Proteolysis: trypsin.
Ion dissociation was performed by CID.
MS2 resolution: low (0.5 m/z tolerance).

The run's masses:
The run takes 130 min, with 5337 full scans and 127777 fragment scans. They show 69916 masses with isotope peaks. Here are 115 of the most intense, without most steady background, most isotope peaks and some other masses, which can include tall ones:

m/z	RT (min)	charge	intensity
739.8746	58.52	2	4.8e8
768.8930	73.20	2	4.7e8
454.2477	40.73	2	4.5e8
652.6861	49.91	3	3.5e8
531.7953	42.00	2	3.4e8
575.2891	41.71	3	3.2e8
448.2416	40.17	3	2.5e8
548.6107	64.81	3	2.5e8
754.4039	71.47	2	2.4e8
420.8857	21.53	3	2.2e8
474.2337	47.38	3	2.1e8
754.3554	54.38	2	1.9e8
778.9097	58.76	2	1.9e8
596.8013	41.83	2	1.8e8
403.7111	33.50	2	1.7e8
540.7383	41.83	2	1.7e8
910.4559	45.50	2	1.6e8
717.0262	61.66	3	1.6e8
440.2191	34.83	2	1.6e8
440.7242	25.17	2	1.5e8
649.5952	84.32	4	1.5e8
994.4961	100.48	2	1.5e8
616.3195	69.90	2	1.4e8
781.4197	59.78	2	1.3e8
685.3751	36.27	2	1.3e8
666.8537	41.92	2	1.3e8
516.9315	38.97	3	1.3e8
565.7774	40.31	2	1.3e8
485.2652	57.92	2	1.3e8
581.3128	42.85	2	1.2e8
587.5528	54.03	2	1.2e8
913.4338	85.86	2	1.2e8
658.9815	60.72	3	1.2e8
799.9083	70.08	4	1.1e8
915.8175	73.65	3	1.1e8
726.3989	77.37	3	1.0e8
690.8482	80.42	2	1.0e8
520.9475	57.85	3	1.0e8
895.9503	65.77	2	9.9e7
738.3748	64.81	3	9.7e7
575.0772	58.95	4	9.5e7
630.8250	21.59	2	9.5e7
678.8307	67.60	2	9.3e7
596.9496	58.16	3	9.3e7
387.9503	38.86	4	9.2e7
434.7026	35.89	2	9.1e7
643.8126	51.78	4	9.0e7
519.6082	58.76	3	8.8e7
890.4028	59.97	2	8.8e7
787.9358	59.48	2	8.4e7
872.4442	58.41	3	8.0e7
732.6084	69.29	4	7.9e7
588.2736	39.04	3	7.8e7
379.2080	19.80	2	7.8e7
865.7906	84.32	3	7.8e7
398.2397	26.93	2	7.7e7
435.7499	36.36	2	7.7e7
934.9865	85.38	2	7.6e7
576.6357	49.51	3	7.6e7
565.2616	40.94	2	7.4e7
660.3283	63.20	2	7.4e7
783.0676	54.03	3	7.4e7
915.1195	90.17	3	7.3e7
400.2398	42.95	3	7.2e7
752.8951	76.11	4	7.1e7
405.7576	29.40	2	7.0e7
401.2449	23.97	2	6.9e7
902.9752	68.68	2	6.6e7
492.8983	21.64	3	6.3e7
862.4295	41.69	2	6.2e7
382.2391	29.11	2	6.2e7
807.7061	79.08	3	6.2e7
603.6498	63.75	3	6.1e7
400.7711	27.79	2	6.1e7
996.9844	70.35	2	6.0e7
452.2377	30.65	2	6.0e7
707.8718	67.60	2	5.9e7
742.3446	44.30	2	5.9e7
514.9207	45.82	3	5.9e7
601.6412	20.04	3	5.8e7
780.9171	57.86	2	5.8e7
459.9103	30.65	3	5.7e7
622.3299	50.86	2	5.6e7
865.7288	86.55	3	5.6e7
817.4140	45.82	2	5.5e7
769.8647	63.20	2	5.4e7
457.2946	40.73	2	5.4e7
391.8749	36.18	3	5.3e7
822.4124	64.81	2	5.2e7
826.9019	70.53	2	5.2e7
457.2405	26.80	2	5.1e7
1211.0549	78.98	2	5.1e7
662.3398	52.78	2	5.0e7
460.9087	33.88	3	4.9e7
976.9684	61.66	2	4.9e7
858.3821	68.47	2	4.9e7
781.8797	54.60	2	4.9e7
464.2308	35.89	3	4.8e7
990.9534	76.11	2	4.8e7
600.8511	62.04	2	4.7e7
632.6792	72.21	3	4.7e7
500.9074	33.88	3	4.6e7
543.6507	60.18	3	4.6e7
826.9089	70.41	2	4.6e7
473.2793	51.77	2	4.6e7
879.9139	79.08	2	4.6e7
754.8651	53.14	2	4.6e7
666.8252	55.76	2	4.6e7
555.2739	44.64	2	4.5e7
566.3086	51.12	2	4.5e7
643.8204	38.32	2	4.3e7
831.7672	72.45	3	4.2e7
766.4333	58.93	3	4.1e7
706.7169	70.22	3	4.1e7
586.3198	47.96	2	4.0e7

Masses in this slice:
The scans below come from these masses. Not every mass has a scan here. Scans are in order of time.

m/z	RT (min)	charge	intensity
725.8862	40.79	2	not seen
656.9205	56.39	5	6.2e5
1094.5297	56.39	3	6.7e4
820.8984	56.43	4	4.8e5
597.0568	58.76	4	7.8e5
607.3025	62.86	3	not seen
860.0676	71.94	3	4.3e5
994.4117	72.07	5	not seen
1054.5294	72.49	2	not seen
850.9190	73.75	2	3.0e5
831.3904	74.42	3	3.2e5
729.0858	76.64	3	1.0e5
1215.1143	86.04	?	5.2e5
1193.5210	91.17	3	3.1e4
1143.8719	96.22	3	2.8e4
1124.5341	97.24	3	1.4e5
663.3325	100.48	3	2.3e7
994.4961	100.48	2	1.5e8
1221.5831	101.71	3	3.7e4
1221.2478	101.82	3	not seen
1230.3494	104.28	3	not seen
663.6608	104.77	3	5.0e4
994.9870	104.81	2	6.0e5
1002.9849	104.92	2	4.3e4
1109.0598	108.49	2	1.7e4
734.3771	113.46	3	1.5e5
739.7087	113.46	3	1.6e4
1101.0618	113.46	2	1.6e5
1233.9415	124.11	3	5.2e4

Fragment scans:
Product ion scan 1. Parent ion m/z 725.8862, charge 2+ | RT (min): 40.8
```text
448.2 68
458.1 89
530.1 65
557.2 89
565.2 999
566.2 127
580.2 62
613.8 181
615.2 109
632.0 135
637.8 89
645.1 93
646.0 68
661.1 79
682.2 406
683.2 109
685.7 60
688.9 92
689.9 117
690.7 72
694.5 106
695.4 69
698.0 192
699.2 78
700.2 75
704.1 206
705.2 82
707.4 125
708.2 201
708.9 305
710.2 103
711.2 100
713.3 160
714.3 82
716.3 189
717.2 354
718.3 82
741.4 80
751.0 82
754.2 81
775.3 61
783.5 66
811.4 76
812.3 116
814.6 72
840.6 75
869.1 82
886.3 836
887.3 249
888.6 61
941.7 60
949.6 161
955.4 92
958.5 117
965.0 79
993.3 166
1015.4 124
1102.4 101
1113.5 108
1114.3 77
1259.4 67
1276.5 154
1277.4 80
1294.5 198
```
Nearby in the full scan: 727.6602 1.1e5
Identified fragments: 565.2 -> y4+, 993.3 -> y8+, 1294.5 -> y11+ +ATE, 458.1 -> b4+, 886.3 -> b8+, 1113.5 -> b10+ +NI, 1276.5 -> b11+ +Y, 1259.4 -> b11-NH3+, 566.2 -> y4+ 13C, 887.3 -> b8+ 13C, 1277.4 -> b11+ 13C
Call: RATEILSDNIYR, 0.90

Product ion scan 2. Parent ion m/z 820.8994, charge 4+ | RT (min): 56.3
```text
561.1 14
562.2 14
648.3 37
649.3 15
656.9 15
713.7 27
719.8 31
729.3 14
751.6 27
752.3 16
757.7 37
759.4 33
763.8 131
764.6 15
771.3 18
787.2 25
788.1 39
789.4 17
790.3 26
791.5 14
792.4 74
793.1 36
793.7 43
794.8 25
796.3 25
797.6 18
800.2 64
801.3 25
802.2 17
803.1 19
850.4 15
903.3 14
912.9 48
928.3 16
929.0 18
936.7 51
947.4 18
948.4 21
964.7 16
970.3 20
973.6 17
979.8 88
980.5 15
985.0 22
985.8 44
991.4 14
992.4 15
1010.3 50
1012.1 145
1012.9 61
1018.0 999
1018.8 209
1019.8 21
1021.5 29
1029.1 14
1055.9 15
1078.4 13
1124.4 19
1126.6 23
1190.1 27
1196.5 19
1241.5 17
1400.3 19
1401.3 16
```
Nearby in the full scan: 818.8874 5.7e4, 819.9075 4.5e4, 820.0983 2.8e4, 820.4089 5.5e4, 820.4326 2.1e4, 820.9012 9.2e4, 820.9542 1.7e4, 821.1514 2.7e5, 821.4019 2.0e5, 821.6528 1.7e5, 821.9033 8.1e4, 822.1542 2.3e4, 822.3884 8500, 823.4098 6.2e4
Identified fragments: 800.2 -> y7+, 1010.3 -> y9+ +PL, 985.0 -> y17++, 1018.0 -> y27+++, 788.1 -> b7+, 979.8 -> y26-NH3+++ or y26-H2O+++, 1012.1 -> y27-H2O+++ or y27-NH3+++, 801.3 -> y7+ 13C
Call: TKPFAWGDGNHTLFHNPHVNPLPTGYEHP, 0.99

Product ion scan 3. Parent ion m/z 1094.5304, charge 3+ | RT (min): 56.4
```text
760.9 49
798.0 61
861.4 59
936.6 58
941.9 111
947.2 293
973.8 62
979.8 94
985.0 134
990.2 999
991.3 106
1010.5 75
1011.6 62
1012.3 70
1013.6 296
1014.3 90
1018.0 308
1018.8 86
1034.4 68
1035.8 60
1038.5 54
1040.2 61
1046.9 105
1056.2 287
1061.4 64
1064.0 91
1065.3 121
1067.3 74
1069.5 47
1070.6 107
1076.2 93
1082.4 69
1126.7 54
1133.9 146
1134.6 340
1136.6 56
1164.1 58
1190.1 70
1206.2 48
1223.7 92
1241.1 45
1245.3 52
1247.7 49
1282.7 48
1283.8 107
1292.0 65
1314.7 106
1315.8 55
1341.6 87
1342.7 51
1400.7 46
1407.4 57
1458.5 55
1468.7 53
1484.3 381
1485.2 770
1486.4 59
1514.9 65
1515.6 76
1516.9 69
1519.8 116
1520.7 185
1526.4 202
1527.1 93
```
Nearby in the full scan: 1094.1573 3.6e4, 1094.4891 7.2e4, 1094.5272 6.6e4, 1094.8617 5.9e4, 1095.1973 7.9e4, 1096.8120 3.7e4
Identified fragments: 1010.5 -> y9+, 1223.7 -> y11+ +VN, 985.0 -> y17++, 1035.8 -> y18++ +T, 1526.4 -> y27++, 1018.0 -> y27+++, 1241.1 -> b22++, 1514.9 -> b27++, 1056.2 -> b28+++ +H
Call: TKPFAWGDGNHTLFHNPHVNPLPTGYEHP as its M+1 isotope, 0.35

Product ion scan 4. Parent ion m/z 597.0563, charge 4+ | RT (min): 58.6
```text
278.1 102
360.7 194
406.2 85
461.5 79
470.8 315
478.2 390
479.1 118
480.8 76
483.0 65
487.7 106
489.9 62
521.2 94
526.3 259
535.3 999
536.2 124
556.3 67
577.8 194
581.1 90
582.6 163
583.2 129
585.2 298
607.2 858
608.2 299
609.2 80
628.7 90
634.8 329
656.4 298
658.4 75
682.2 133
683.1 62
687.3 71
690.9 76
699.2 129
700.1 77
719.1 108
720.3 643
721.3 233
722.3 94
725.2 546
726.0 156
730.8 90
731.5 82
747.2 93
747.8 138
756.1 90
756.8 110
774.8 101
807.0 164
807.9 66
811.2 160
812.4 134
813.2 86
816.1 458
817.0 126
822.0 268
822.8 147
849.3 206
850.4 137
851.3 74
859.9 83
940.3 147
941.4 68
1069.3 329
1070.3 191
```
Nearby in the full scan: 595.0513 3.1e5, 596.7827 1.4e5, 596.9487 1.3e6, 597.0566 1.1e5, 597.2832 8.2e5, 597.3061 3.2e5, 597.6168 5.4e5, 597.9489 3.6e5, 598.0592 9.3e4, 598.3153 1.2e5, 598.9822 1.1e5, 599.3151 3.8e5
Identified fragments: none
Call: unidentified

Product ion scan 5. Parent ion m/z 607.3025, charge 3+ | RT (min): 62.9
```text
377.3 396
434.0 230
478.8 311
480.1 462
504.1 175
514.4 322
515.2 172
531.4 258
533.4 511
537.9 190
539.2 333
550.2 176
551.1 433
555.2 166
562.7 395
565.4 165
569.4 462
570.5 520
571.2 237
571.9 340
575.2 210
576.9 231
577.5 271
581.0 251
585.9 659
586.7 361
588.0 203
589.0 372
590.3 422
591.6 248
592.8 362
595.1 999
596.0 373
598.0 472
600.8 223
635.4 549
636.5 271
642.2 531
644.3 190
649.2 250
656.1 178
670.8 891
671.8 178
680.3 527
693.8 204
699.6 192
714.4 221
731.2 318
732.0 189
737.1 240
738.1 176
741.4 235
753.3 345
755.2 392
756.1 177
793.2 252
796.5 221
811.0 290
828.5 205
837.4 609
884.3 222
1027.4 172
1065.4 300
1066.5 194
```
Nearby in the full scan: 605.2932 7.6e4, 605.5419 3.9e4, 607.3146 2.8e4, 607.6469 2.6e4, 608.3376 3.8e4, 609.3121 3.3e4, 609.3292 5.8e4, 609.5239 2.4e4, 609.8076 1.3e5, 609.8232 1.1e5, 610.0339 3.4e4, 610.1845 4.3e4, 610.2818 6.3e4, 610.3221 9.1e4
Identified fragments: 555.2 -> y5+, 642.2 -> y6+ +S, 755.2 -> y7+ +L, 884.3 -> y8+ +E, 796.5 -> y14++, 531.4 -> y14+++, 1065.4 -> b9+, 533.4 -> b9++, 590.3 -> b10++ +L, 828.5 -> b15-H2O++, 837.4 -> b15++ or b7+, 756.1 -> y7+ 13C, 1066.5 -> b9+ 13C
Call: DLKDFMSVELSDGHVK, 0.80

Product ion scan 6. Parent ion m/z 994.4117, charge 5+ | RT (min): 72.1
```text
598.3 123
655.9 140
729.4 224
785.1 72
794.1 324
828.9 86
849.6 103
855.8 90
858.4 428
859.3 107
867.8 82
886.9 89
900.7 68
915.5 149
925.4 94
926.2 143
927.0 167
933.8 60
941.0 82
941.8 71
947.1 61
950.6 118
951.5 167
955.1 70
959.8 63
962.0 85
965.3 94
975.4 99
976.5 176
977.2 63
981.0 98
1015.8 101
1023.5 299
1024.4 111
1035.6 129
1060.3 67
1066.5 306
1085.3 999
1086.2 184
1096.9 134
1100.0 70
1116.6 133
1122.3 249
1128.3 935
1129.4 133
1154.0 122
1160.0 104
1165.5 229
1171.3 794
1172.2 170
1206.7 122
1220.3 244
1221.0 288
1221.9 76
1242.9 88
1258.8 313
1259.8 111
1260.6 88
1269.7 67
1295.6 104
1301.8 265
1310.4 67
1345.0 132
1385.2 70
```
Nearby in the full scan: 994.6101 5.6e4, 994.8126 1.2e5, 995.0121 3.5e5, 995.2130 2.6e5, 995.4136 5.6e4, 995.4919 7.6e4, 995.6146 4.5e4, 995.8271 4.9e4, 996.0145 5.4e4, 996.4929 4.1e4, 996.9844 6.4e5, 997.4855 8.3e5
Identified fragments: 975.4 -> y7+, 925.4 -> y14++, 1035.6 -> y16++ +GY, 1100.0 -> y17++ +E, 926.2 -> y21+++, 1085.3 -> y25+++, 1128.3 -> y26+++ +E, 1171.3 -> y27+++ +E, 1258.8 -> y29+++ +DF, 1301.8 -> y30+++ +E, 1066.5 -> b8+, 598.3 -> b9++ +E, 1310.4 -> b10+ +D, 655.9 -> b10++, 729.4 -> b11++ +F, 794.1 -> b12++ +E, 858.4 -> b13++ +E, 886.9 -> b14++ +G, 1096.9 -> b17++ +QEY, 1242.9 -> y19++ or b19++
Call: KQVHEEWEEDFEEGQEYYEREEGYDEGEEEWEEIYHER, 0.90

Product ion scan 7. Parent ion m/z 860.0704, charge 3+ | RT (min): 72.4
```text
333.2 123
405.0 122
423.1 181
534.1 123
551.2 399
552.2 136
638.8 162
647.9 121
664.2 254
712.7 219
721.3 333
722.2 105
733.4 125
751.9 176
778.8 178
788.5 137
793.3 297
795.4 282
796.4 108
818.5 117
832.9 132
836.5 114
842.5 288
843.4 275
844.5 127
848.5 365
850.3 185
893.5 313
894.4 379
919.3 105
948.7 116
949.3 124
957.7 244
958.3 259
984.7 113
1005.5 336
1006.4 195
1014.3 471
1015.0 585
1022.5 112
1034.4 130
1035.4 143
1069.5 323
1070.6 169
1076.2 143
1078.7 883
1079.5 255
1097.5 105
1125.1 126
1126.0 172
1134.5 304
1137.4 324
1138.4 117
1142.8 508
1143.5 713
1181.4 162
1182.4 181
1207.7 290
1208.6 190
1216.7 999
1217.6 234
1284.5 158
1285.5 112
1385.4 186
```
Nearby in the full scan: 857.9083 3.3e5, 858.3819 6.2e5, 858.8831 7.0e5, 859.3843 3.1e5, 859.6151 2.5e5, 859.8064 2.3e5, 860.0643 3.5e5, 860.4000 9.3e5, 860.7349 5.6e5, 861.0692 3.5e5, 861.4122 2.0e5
Identified fragments: 423.1 -> y3+ +EFK, 551.2 -> y4+ +Q, 664.2 -> y5+ +I, 793.3 -> y6+ +Q(deam), 894.4 -> y7+ +T, 1022.5 -> y8+ +Q, 1137.4 -> y9+ +D, 1284.5 -> y10+ +F, 751.9 -> y12++ +SM, 647.9 -> b13++, 721.3 -> b14++ +F, 778.8 -> b15++ +D, 893.5 -> b17++ +QT, 958.3 -> b18++ +Q(deam), 1014.3 -> b19++ +I, 1078.7 -> b20++ +Q, 1143.5 -> b21++ +E, 1216.7 -> b22++ +F, 638.8 -> b13-H2O++, 1069.5 -> b20-H2O++, 1207.7 -> b22-H2O++, 1005.5 -> b19-H2O++ or y8-NH3+, 552.2 -> y4+ 13C, 1138.4 -> y9+ 13C, 1285.5 -> y10+ 13C
Call: RAGAEGSSNVFSMFDQTQ(deam)IQEFK, 0.85 or RAGAEGSSNVFSMFDQTQIQ(deam)EFK, 0.10
Positional isomers that this scan does not fully resolve.

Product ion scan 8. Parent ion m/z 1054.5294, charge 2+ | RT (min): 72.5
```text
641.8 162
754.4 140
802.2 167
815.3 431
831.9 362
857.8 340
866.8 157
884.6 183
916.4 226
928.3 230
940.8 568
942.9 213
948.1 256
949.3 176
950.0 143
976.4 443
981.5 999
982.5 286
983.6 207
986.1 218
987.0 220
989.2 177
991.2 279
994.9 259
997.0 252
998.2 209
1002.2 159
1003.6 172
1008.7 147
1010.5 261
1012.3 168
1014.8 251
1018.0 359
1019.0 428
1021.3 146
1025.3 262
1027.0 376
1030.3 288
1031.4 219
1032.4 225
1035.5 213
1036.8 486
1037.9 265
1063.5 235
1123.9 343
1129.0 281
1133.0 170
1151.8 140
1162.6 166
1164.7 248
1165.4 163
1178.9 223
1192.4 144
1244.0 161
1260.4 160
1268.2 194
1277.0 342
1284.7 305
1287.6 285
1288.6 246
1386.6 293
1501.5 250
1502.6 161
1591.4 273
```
Identified fragments: 815.3 -> y7+, 916.4 -> y8+ +T, 1063.5 -> y9+ +F, 1287.6 -> y11+ +SH, 1386.6 -> y12+ +V, 1501.5 -> y13+ +D, 981.5 -> y17++, 1192.4 -> b10+, 1288.6 -> y11+ 13C, 1502.6 -> y13+ 13C
Call: FQAFLDVSHFTPDEVTVR, 0.90

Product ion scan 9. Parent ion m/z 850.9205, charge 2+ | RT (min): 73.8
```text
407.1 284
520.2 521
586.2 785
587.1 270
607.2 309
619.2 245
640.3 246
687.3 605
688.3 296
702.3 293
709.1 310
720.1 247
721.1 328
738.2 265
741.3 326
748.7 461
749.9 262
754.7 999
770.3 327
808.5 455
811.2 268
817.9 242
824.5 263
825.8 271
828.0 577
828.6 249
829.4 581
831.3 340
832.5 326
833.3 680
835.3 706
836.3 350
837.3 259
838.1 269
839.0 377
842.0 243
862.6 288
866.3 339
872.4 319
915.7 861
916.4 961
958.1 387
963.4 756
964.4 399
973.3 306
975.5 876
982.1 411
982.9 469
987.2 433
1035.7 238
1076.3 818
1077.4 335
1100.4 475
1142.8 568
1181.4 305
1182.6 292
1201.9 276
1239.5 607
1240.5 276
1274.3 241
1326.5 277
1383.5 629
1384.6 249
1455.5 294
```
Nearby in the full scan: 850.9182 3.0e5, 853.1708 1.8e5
Identified fragments: 407.1 -> y3+ +ECR, 520.2 -> y4+ +I, 619.2 -> y5+ +V, 835.3 -> y7+ +SE, 963.4 -> y8+ +Q, 1076.3 -> y9+ +L, 1239.5 -> y10+ +Y, 1326.5 -> y11+ +S, 1383.5 -> y12+ +G, 748.7 -> y13++ +I, 738.2 -> b7+, 866.3 -> b8+ +Q, 1181.4 -> b11+ +SEV, 607.2 -> b6-H2O+, 842.0 -> prec-H2O++, 836.3 -> y7+ 13C, 964.4 -> y8+ 13C, 1077.4 -> y9+ 13C, 1240.5 -> y10+ 13C, 1384.6 -> y12+ 13C
Call: FGIGSYLQSEVIECR, 0.99

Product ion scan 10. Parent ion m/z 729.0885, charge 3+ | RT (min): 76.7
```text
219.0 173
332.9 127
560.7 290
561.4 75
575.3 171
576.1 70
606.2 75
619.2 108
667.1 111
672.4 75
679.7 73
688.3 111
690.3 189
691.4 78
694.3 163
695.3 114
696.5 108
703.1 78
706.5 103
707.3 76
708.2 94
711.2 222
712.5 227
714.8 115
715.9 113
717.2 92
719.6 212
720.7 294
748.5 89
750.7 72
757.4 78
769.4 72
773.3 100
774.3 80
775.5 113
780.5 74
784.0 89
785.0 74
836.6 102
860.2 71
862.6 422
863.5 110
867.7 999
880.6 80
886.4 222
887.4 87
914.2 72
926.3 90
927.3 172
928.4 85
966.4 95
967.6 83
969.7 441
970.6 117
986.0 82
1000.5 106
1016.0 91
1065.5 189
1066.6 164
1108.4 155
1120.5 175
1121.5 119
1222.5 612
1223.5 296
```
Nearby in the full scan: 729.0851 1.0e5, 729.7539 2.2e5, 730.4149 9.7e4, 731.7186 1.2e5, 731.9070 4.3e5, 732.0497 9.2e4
Identified fragments: 773.3 -> y7+, 886.4 -> y8+ +I, 1120.5 -> y10+ +PH, 560.7 -> y10++, 862.6 -> y15++, 926.3 -> y16++ +K, 1000.5 -> y17++ +F, 667.1 -> y17+++, 966.4 -> b8+, 1065.5 -> b9+ +V, 750.7 -> b13++, 969.7 -> b17++, 688.3 -> b6-H2O+, 887.4 -> y8+ 13C, 1121.5 -> y10+ 13C
Call: SVFKPFIFVPHISPLLDTK, 0.99

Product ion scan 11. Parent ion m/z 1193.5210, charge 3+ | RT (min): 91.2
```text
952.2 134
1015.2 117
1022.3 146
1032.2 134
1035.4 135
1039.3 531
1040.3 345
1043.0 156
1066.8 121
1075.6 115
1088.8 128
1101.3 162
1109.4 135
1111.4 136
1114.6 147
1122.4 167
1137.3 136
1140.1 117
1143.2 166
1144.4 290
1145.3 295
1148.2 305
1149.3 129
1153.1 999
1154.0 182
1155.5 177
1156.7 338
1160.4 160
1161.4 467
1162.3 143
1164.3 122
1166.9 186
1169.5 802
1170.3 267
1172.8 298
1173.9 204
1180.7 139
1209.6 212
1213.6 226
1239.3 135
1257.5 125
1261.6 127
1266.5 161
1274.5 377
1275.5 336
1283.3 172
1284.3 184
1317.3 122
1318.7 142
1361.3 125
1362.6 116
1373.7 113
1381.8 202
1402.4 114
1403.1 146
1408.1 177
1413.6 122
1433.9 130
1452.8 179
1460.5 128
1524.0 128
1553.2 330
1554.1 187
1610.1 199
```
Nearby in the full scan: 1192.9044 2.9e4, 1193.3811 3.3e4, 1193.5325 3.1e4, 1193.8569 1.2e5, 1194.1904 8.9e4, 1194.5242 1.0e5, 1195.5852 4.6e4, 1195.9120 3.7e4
Identified fragments: 1039.3 -> y8+, 1283.3 -> y10+ +MI, 1109.4 -> y18++, 1153.1 -> y19++ +S, 1209.6 -> y20++ +L, 1161.4 -> b10+, 1274.5 -> b11+ +L, 1148.2 -> b20++, 1610.1 -> b27++, 1040.3 -> y8+ 13C, 1162.3 -> b10+ 13C, 1275.5 -> b11+ 13C
Call: QFTGPEIQFLLSC(cam)SEADENEMINC(cam)EEFANR, 0.60

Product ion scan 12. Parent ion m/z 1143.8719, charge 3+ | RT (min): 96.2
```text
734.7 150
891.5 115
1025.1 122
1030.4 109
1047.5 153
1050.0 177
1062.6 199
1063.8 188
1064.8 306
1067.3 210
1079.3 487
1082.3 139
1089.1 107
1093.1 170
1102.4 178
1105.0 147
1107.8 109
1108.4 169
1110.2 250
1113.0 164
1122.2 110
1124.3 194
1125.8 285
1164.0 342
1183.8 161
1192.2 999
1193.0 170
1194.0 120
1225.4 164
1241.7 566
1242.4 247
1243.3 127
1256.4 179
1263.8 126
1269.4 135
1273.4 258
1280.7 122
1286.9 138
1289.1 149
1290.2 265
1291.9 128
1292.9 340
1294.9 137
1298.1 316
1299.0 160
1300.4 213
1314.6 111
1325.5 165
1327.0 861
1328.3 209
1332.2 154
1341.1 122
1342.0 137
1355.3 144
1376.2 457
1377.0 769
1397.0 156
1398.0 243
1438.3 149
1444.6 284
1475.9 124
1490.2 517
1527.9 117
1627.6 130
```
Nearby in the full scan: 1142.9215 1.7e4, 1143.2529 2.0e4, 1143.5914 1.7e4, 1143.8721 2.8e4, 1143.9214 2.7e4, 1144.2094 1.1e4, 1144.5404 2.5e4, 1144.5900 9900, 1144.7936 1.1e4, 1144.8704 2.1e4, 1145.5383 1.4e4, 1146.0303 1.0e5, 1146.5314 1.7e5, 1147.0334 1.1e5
Identified fragments: 891.5 -> y16++, 1063.8 -> y19++ +DND, 1164.0 -> y21++ +SI, 1192.2 -> y22++ +G, 1241.7 -> y23++ +V, 1298.1 -> y24++ +L, 1327.0 -> y25++ +G, 1376.2 -> y26++ +V, 1490.2 -> y28++ +N(deam)I, 1047.5 -> b10+
Call: SSYLN(deam)IVGLVGSIDNDFC(cam)GTDMTIGTDSALHR, 0.75

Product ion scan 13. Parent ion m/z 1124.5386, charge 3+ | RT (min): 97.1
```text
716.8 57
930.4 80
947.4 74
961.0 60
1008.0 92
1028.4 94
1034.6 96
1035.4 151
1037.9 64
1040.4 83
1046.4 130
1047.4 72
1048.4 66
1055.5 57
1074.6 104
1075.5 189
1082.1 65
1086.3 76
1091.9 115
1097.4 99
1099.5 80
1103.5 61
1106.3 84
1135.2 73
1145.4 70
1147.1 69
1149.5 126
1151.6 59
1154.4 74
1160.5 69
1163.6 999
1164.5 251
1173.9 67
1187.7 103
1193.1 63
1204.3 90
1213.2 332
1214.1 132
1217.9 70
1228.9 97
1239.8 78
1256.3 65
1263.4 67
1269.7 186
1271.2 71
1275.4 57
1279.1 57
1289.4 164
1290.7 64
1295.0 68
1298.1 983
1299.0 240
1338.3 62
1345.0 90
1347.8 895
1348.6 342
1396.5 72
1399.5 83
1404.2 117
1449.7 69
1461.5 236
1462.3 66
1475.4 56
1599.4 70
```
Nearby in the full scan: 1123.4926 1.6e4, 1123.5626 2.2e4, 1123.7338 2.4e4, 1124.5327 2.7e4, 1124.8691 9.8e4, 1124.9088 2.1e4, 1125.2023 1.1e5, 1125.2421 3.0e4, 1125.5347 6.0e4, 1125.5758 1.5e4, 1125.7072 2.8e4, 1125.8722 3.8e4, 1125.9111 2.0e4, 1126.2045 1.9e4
Identified fragments: 1091.9 -> y20++, 1135.2 -> y21++ +S, 1163.6 -> y22++ +G, 1213.2 -> y23++ +V, 1269.7 -> y24++ +L, 1298.1 -> y25++ +G, 1347.8 -> y26++ +V, 1404.2 -> y27++ +I, 1461.5 -> y28++ +N, 947.4 -> b9+, 1046.4 -> b10+ +V, 1103.5 -> b11+ +G, 1151.6 -> b22++, 1193.1 -> b23-H2O++, 1028.4 -> b20++ or b10-H2O+, 1047.4 -> b10+ 13C
Call: SSYLNIVGLVGSIDNDFCGTDMTIGTDSALHR, 0.90

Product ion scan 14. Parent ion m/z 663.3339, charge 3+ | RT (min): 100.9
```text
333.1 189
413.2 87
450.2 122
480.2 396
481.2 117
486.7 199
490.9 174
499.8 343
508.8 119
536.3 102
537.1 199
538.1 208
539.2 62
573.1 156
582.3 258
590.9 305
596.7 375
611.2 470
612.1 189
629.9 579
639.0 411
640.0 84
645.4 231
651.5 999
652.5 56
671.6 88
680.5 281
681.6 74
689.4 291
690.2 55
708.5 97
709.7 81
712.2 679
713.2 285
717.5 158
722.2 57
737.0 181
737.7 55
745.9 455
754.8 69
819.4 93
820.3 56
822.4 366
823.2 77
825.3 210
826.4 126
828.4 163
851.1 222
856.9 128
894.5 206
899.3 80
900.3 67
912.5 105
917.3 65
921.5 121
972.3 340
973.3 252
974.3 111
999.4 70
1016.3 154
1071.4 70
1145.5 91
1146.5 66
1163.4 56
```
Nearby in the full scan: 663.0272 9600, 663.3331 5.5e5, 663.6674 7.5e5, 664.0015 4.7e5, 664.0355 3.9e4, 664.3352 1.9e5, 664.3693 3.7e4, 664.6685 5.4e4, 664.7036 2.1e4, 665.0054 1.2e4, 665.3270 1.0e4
Identified fragments: 333.1 -> y3+ +GEK, 480.2 -> y4+ +F, 611.2 -> y5+ +M, 712.2 -> y6+ +T, 825.3 -> y7+ +L, 413.2 -> y7++, 972.3 -> y8+ +F, 486.7 -> y8++, 1071.4 -> y9+ +V, 536.3 -> y9++, 717.5 -> y12++ +NFT, 822.4 -> y14++ +PI, 851.1 -> y15++ +G, 894.5 -> y16++ +S, 917.3 -> b9+, 1016.3 -> b10+ +V, 508.8 -> b10++, 1163.4 -> b11+ +F, 582.3 -> b11++, 639.0 -> b12++ +L, 689.4 -> b13++ +T, 754.8 -> b14++ +M, 828.4 -> b15++ +F, 856.9 -> b16++ +G, 537.1 -> b6-H2O+, 450.2 -> b9-H2O++, 999.4 -> b10-NH3+, 499.8 -> b10-H2O++, 1145.5 -> b11-H2O+, 573.1 -> b11-H2O++, 629.9 -> b12-H2O++, 745.9 -> b14-H2O++, 819.4 -> b15-H2O++, 912.5 -> b17-H2O++, 481.2 -> y4+ 13C, 612.1 -> y5+ 13C, 713.2 -> y6+ 13C, 826.4 -> y7+ 13C, 973.3 -> y8+ 13C
Call: EASGPINFTVFLTMFGEK, 0.99

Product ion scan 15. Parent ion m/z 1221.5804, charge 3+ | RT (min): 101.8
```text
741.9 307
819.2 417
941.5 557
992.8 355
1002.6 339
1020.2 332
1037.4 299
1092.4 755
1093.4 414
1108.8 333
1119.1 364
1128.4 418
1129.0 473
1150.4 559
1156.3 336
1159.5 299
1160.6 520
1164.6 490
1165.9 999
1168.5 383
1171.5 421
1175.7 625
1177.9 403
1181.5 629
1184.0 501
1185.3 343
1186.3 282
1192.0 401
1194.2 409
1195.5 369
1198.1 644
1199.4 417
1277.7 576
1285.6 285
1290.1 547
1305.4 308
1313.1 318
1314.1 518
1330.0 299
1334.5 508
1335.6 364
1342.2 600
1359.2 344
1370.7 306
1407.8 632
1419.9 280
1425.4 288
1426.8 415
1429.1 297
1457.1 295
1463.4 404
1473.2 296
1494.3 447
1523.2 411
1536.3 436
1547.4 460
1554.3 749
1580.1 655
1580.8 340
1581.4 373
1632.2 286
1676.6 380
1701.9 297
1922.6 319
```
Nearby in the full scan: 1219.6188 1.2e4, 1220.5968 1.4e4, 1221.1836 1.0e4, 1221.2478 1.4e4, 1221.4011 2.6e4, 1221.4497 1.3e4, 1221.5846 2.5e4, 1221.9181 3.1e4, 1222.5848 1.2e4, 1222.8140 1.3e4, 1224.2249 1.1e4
Identified fragments: 819.2 -> y7+, 1092.4 -> y9+ +SW, 1334.5 -> y11+ +LE, 1676.6 -> y14+ +DNL, 1128.4 -> y18++, 1313.1 -> y21++ +LQE, 1037.4 -> b9+, 1150.4 -> b10+ +L, 1407.8 -> b12+ +QE, 1164.6 -> b19++, 1285.6 -> b21++ +LE, 1523.2 -> b25++, 1580.1 -> b26++ +L, 1701.9 -> b28++ +DE, 1457.1 -> b24-NH3++ or b24-H2O++, 1093.4 -> y9+ 13C, 1335.6 -> y11+ 13C
Call: IENISHLTELQEFWMNDNLLESWSDLDELK as its M+1 isotope, 0.70 or IENISHLTELQEFWMN(deam)DNLLESWSDLDELK, 0.05
Deamidation and a 13C precursor both add about 1 Da.

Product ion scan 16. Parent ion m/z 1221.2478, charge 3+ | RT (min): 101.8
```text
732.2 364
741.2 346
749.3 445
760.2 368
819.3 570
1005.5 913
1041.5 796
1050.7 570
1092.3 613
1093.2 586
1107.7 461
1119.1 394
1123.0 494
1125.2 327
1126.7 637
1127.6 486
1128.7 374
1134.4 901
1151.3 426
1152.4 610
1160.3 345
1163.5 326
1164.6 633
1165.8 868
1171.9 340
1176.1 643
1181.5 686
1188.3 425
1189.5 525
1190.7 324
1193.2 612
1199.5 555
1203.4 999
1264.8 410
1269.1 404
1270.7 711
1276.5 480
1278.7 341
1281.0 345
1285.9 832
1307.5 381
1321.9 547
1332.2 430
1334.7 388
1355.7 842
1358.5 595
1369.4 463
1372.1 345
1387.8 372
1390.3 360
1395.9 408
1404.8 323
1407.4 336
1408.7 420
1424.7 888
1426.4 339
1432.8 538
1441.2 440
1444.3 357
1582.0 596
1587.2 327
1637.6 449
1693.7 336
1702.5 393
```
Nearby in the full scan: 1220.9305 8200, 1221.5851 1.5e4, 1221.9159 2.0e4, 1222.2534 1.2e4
Identified fragments: 732.2 -> y6+, 819.3 -> y7+ +S, 1005.5 -> y8+ +W, 1092.3 -> y9+ +S, 1334.7 -> y11+ +LE, 1278.7 -> b11+, 1164.6 -> b19++, 1285.9 -> b21++ +LE, 1637.6 -> b27++
Call: IENISHLTELQEFWMNDNLLESWSDLDELK, 0.90

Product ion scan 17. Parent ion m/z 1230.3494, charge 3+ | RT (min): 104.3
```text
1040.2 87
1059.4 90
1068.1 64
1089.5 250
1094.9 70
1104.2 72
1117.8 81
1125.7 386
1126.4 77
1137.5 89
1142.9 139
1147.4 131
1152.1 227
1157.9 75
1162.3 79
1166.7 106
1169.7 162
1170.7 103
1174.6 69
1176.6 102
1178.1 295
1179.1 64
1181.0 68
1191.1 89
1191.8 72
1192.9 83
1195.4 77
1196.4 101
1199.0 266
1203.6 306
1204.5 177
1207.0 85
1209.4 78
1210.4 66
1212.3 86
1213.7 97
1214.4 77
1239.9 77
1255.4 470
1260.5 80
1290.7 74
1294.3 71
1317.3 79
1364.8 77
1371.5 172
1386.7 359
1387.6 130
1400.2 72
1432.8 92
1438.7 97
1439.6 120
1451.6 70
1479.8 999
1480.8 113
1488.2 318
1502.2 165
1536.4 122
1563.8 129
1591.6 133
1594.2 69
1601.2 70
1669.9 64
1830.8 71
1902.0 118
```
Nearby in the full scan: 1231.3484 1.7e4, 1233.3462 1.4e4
Identified fragments: 1386.7 -> y13+, 1125.7 -> y21++, 1203.6 -> y22++ +R, 1260.5 -> y23++ +I, 1536.4 -> y28++, 1169.7 -> b10+, 1438.7 -> b12+ +IR, 1152.1 -> b20++, 1371.5 -> b25++, 1068.1 -> y20-H2O++, 1591.6 -> y29-H2O++, 1142.9 -> b20-H2O++, 1255.4 -> b23-H2O++, 1170.7 -> b10+ 13C, 1387.6 -> y13+ 13C
Call: LFVEEIPVEIIRPPQDILEAPGADVIFLAELNK as its M+1 isotope, 0.10 or LFVEEIPVEIIR(cit)PPQDILEAPGADVIFLAELNK, 0.10 or LFVEEIPVEIIRPPQ(deam)DILEAPGADVIFLAELNK, 0.05 or LFVEEIPVEIIRPPQDILEAPGADVIFLAELN(deam)K, 0.05

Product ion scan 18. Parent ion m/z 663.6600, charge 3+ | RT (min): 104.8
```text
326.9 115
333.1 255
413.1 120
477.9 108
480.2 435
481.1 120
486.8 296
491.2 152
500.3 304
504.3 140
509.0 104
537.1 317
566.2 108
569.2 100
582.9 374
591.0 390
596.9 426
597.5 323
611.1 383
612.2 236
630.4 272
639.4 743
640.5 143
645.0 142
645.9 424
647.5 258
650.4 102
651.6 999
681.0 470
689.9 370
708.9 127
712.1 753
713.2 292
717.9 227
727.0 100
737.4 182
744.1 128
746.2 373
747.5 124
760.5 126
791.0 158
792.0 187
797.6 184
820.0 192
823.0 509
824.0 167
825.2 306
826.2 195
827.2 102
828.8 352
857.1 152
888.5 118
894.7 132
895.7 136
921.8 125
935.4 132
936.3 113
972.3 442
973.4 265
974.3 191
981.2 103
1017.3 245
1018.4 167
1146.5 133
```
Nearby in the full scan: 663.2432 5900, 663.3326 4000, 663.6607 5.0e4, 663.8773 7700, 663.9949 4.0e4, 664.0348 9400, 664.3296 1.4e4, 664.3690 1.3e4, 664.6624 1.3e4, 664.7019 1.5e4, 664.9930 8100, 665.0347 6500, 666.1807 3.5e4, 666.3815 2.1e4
Relative to scan 14, this peptide measures about 0.98 Da heavier. Shared peaks include scan 14's y5+, y6+, y7+, y7++, y8+, y8++, y12++ and y16++.
Identified fragments: 333.1 -> y3+ +GEK, 480.2 -> y4+ +F, 611.1 -> y5+ +M, 712.1 -> y6+ +T, 825.2 -> y7+ +L, 413.1 -> y7++, 972.3 -> y8+ +F, 486.8 -> y8++, 717.9 -> y12++, 823.0 -> y14++ +PI, 894.7 -> y16++ +SG, 1017.3 -> b10+, 582.9 -> b11++ +F, 639.4 -> b12++ +L, 689.9 -> b13++ +T, 828.8 -> b15++ +MF, 500.3 -> b10-H2O++, 630.4 -> b12-H2O++, 681.0 -> b13-H2O++, 481.1 -> y4+ 13C, 713.2 -> y6+ 13C, 826.2 -> y7+ 13C, 973.4 -> y8+ 13C, 1018.4 -> b10+ 13C
Call: EASGPIN(deam)FTVFLTMFGEK, 0.85

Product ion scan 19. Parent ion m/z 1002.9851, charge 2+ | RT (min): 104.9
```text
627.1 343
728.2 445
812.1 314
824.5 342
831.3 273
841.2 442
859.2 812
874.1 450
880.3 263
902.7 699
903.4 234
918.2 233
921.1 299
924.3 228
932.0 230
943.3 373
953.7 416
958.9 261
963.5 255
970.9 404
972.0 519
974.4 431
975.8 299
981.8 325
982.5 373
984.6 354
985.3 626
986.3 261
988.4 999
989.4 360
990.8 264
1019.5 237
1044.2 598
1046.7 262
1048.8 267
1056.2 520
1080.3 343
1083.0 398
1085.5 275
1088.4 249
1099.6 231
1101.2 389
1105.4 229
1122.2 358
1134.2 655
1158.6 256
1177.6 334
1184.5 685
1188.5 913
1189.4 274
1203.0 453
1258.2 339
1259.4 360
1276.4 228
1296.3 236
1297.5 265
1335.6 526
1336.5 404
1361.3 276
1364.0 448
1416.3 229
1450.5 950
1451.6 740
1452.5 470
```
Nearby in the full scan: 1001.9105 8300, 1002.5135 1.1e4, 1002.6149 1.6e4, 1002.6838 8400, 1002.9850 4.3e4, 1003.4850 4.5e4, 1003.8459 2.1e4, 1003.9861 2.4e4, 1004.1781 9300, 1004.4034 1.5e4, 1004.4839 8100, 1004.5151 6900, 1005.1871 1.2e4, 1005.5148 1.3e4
Relative to scan 18, this peptide measures about 16.00 Da heavier. Moved by the same mass, divided by the ion's charge: that scan's y5+ to 627.1, y6+ to 728.2, y8+ to 988.4, y14++ to 831.3.
Identified fragments: 627.1 -> y5+, 728.2 -> y6+ +T, 988.4 -> y8+ +FL, 1188.5 -> y10+ +TV, 1335.6 -> y11+ +F, 1450.5 -> y12+ +N(deam), 831.3 -> y14++ +PI, 903.4 -> y16++ +SG, 918.2 -> b9+, 989.4 -> y8+ 13C, 1189.4 -> y10+ 13C, 1336.5 -> y11+ 13C, 1451.6 -> y12+ 13C
Call: EASGPIN(deam)FTVFLTM(ox)FGEK, 0.95

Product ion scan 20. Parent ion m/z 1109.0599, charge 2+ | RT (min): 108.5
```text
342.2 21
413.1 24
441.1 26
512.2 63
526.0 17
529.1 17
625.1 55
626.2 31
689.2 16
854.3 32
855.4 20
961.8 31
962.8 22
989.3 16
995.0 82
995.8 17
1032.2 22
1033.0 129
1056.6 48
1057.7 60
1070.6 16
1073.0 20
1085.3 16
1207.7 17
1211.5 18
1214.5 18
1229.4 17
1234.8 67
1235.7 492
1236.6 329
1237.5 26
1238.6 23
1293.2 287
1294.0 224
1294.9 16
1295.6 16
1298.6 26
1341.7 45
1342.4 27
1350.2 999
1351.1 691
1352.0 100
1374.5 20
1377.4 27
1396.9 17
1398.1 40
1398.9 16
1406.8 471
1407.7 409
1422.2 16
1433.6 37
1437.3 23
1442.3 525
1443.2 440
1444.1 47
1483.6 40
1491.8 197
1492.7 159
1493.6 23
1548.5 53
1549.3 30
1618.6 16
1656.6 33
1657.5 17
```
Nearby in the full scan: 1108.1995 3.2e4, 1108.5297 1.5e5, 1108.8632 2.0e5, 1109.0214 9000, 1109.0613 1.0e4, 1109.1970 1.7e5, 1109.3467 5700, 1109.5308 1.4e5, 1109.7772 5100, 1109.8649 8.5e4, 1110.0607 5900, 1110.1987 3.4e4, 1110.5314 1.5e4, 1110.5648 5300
Identified fragments: 1341.7 -> y13+, 1234.8 -> b12+
Call: NVFLSPMSISSALAM(ox)VFMGAK, 0.50 or NVFLSPMSISSALAMVFM(ox)GAK, 0.05
Positional isomers that this scan does not fully resolve.

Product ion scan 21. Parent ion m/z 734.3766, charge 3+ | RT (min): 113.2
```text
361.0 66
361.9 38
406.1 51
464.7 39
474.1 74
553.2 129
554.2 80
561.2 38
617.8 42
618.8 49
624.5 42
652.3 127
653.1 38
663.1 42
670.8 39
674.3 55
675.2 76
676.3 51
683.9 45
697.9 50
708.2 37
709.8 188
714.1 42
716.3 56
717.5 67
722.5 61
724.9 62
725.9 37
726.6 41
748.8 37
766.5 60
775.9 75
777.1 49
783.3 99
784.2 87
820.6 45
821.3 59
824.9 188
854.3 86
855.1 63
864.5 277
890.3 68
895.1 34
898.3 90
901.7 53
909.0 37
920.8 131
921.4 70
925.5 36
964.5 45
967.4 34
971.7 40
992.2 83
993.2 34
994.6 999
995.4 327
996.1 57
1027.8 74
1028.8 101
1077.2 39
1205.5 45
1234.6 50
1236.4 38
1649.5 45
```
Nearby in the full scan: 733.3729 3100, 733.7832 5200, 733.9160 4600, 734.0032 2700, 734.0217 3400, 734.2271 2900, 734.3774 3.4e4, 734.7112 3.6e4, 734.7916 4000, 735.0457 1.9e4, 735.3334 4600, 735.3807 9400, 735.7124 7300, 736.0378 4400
Identified fragments: 406.1 -> y4+, 553.2 -> y5+ +F, 652.3 -> y6+ +V, 783.3 -> y7+ +M, 854.3 -> y8+ +A, 967.4 -> y9+ +L, 864.5 -> y17++, 920.8 -> y18++ +L, 994.6 -> y19++ +F, 361.0 -> b3+ +NVF, 474.1 -> b4+ +L, 561.2 -> b5+ +S, 1234.6 -> b12+, 617.8 -> b12++, 674.3 -> b13++ +L, 709.8 -> b14++ +A, 824.9 -> b16++ +MV, 898.3 -> b17++ +F, 992.2 -> b19++ +MG, 1027.8 -> b20++ +A
Call: NVFLSPMSISSALAMVFMGAK, 0.99

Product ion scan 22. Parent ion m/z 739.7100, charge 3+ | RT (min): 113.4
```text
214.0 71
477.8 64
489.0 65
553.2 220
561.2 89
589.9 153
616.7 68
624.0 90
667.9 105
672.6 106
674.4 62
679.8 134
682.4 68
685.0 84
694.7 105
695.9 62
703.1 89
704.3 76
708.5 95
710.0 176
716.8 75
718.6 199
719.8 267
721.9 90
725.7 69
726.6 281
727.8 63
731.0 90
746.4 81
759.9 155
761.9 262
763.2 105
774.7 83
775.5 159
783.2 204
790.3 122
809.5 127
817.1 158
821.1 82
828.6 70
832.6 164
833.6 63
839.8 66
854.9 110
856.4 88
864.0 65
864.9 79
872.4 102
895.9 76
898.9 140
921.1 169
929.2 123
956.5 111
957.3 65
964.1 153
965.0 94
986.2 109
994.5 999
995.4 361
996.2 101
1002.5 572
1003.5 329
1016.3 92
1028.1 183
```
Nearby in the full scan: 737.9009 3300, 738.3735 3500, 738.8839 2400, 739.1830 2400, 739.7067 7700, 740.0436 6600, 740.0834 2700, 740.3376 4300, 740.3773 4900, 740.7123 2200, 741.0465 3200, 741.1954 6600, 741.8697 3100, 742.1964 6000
Against scan 21, this peptide measures about 16.00 Da heavier. Recurring here: that scan's b5+ and y5+. Moved by the same mass, divided by the ion's charge: scan 21's b13++ to 682.4, y17++ to 872.4, y18++ to 929.2, y19++ to 1002.5.
Identified fragments: 553.2 -> y5+, 872.4 -> y17++, 929.2 -> y18++ +L, 1002.5 -> y19++ +F, 214.0 -> b2+ +NV, 561.2 -> b5+ +FLS, 682.4 -> b13++, 783.2 -> y7+ or b15++
Call: NVFLSPM(ox)SISSALAMVFMGAK, 0.55 or NVFLSPMSISSALAM(ox)VFMGAK, 0.30
Positional isomers that this scan does not fully resolve.

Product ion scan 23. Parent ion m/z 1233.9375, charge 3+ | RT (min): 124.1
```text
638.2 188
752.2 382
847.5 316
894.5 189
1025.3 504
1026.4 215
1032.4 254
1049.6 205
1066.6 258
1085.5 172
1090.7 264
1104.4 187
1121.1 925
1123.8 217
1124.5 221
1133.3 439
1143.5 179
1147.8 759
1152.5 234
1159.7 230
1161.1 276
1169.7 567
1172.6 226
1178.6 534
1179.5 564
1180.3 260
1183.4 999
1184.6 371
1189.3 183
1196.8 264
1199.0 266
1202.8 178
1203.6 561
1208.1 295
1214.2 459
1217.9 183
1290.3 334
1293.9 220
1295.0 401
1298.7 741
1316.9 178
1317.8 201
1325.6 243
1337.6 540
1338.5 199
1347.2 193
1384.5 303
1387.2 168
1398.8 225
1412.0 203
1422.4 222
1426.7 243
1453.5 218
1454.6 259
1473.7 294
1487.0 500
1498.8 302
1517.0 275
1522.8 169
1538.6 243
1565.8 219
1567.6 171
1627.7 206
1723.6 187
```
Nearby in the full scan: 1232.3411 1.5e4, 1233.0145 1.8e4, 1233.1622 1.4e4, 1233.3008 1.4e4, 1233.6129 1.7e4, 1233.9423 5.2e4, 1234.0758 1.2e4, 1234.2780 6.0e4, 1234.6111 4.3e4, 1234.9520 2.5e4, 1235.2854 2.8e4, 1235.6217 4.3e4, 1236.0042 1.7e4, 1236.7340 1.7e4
Identified fragments: 638.2 -> y5+, 752.2 -> y6+ +N, 1025.3 -> y8+ +C(cam)I, 1723.6 -> y14+, 1123.8 -> y18++, 1290.3 -> y21++ +GFE, 1325.6 -> y22++ +A, 1049.6 -> b9+, 1453.5 -> b13+, 1152.5 -> b20++, 1337.6 -> b23++ +EQL, 1032.4 -> b9-NH3+, 1143.5 -> b20-H2O++, 1208.1 -> b21-H2O++, 1026.4 -> y8+ 13C
Call: QYFIGVLDIAGFEIFDFNTLEQLC(cam)INFTNEK as its M+1 isotope, 0.75

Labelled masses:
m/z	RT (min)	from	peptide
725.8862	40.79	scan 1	RATEILSDNIYR
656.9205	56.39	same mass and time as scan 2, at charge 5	TKPFAWGDGNHTLFHNPHVNPLPTGYEHP
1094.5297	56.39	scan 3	TKPFAWGDGNHTLFHNPHVNPLPTGYEHP as its M+1 isotope (only a guess)
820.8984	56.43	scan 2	TKPFAWGDGNHTLFHNPHVNPLPTGYEHP
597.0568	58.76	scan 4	unassigned
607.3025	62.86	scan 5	DLKDFMSVELSDGHVK (uncertain)
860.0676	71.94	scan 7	RAGAEGSSNVFSMFDQTQ(deam)IQEFK (site uncertain)
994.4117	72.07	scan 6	KQVHEEWEEDFEEGQEYYEREEGYDEGEEEWEEIYHER
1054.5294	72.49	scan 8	FQAFLDVSHFTPDEVTVR
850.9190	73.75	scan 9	FGIGSYLQSEVIECR
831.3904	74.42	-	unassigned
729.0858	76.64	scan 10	SVFKPFIFVPHISPLLDTK
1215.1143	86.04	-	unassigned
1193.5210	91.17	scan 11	QFTGPEIQFLLSC(cam)SEADENEMINC(cam)EEFANR (uncertain)
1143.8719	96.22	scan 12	SSYLN(deam)IVGLVGSIDNDFC(cam)GTDMTIGTDSALHR (uncertain)
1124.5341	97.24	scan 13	SSYLNIVGLVGSIDNDFCGTDMTIGTDSALHR
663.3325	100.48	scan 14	EASGPINFTVFLTMFGEK
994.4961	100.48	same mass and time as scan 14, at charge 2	EASGPINFTVFLTMFGEK
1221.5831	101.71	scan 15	IENISHLTELQEFWMNDNLLESWSDLDELK as its M+1 isotope (uncertain)
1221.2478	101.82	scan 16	IENISHLTELQEFWMNDNLLESWSDLDELK
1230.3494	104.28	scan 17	LFVEEIPVEIIRPPQDILEAPGADVIFLAELNK as its M+1 isotope (only a guess)
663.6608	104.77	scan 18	EASGPIN(deam)FTVFLTMFGEK
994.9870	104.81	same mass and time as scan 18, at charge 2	EASGPIN(deam)FTVFLTMFGEK
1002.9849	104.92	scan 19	EASGPIN(deam)FTVFLTM(ox)FGEK
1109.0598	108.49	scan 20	NVFLSPMSISSALAM(ox)VFMGAK (uncertain)
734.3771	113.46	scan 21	NVFLSPMSISSALAMVFMGAK
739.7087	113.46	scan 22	NVFLSPM(ox)SISSALAMVFMGAK (site uncertain)
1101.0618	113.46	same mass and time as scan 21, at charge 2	NVFLSPMSISSALAMVFMGAK
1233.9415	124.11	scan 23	QYFIGVLDIAGFEIFDFNTLEQLC(cam)INFTNEK as its M+1 isotope (uncertain)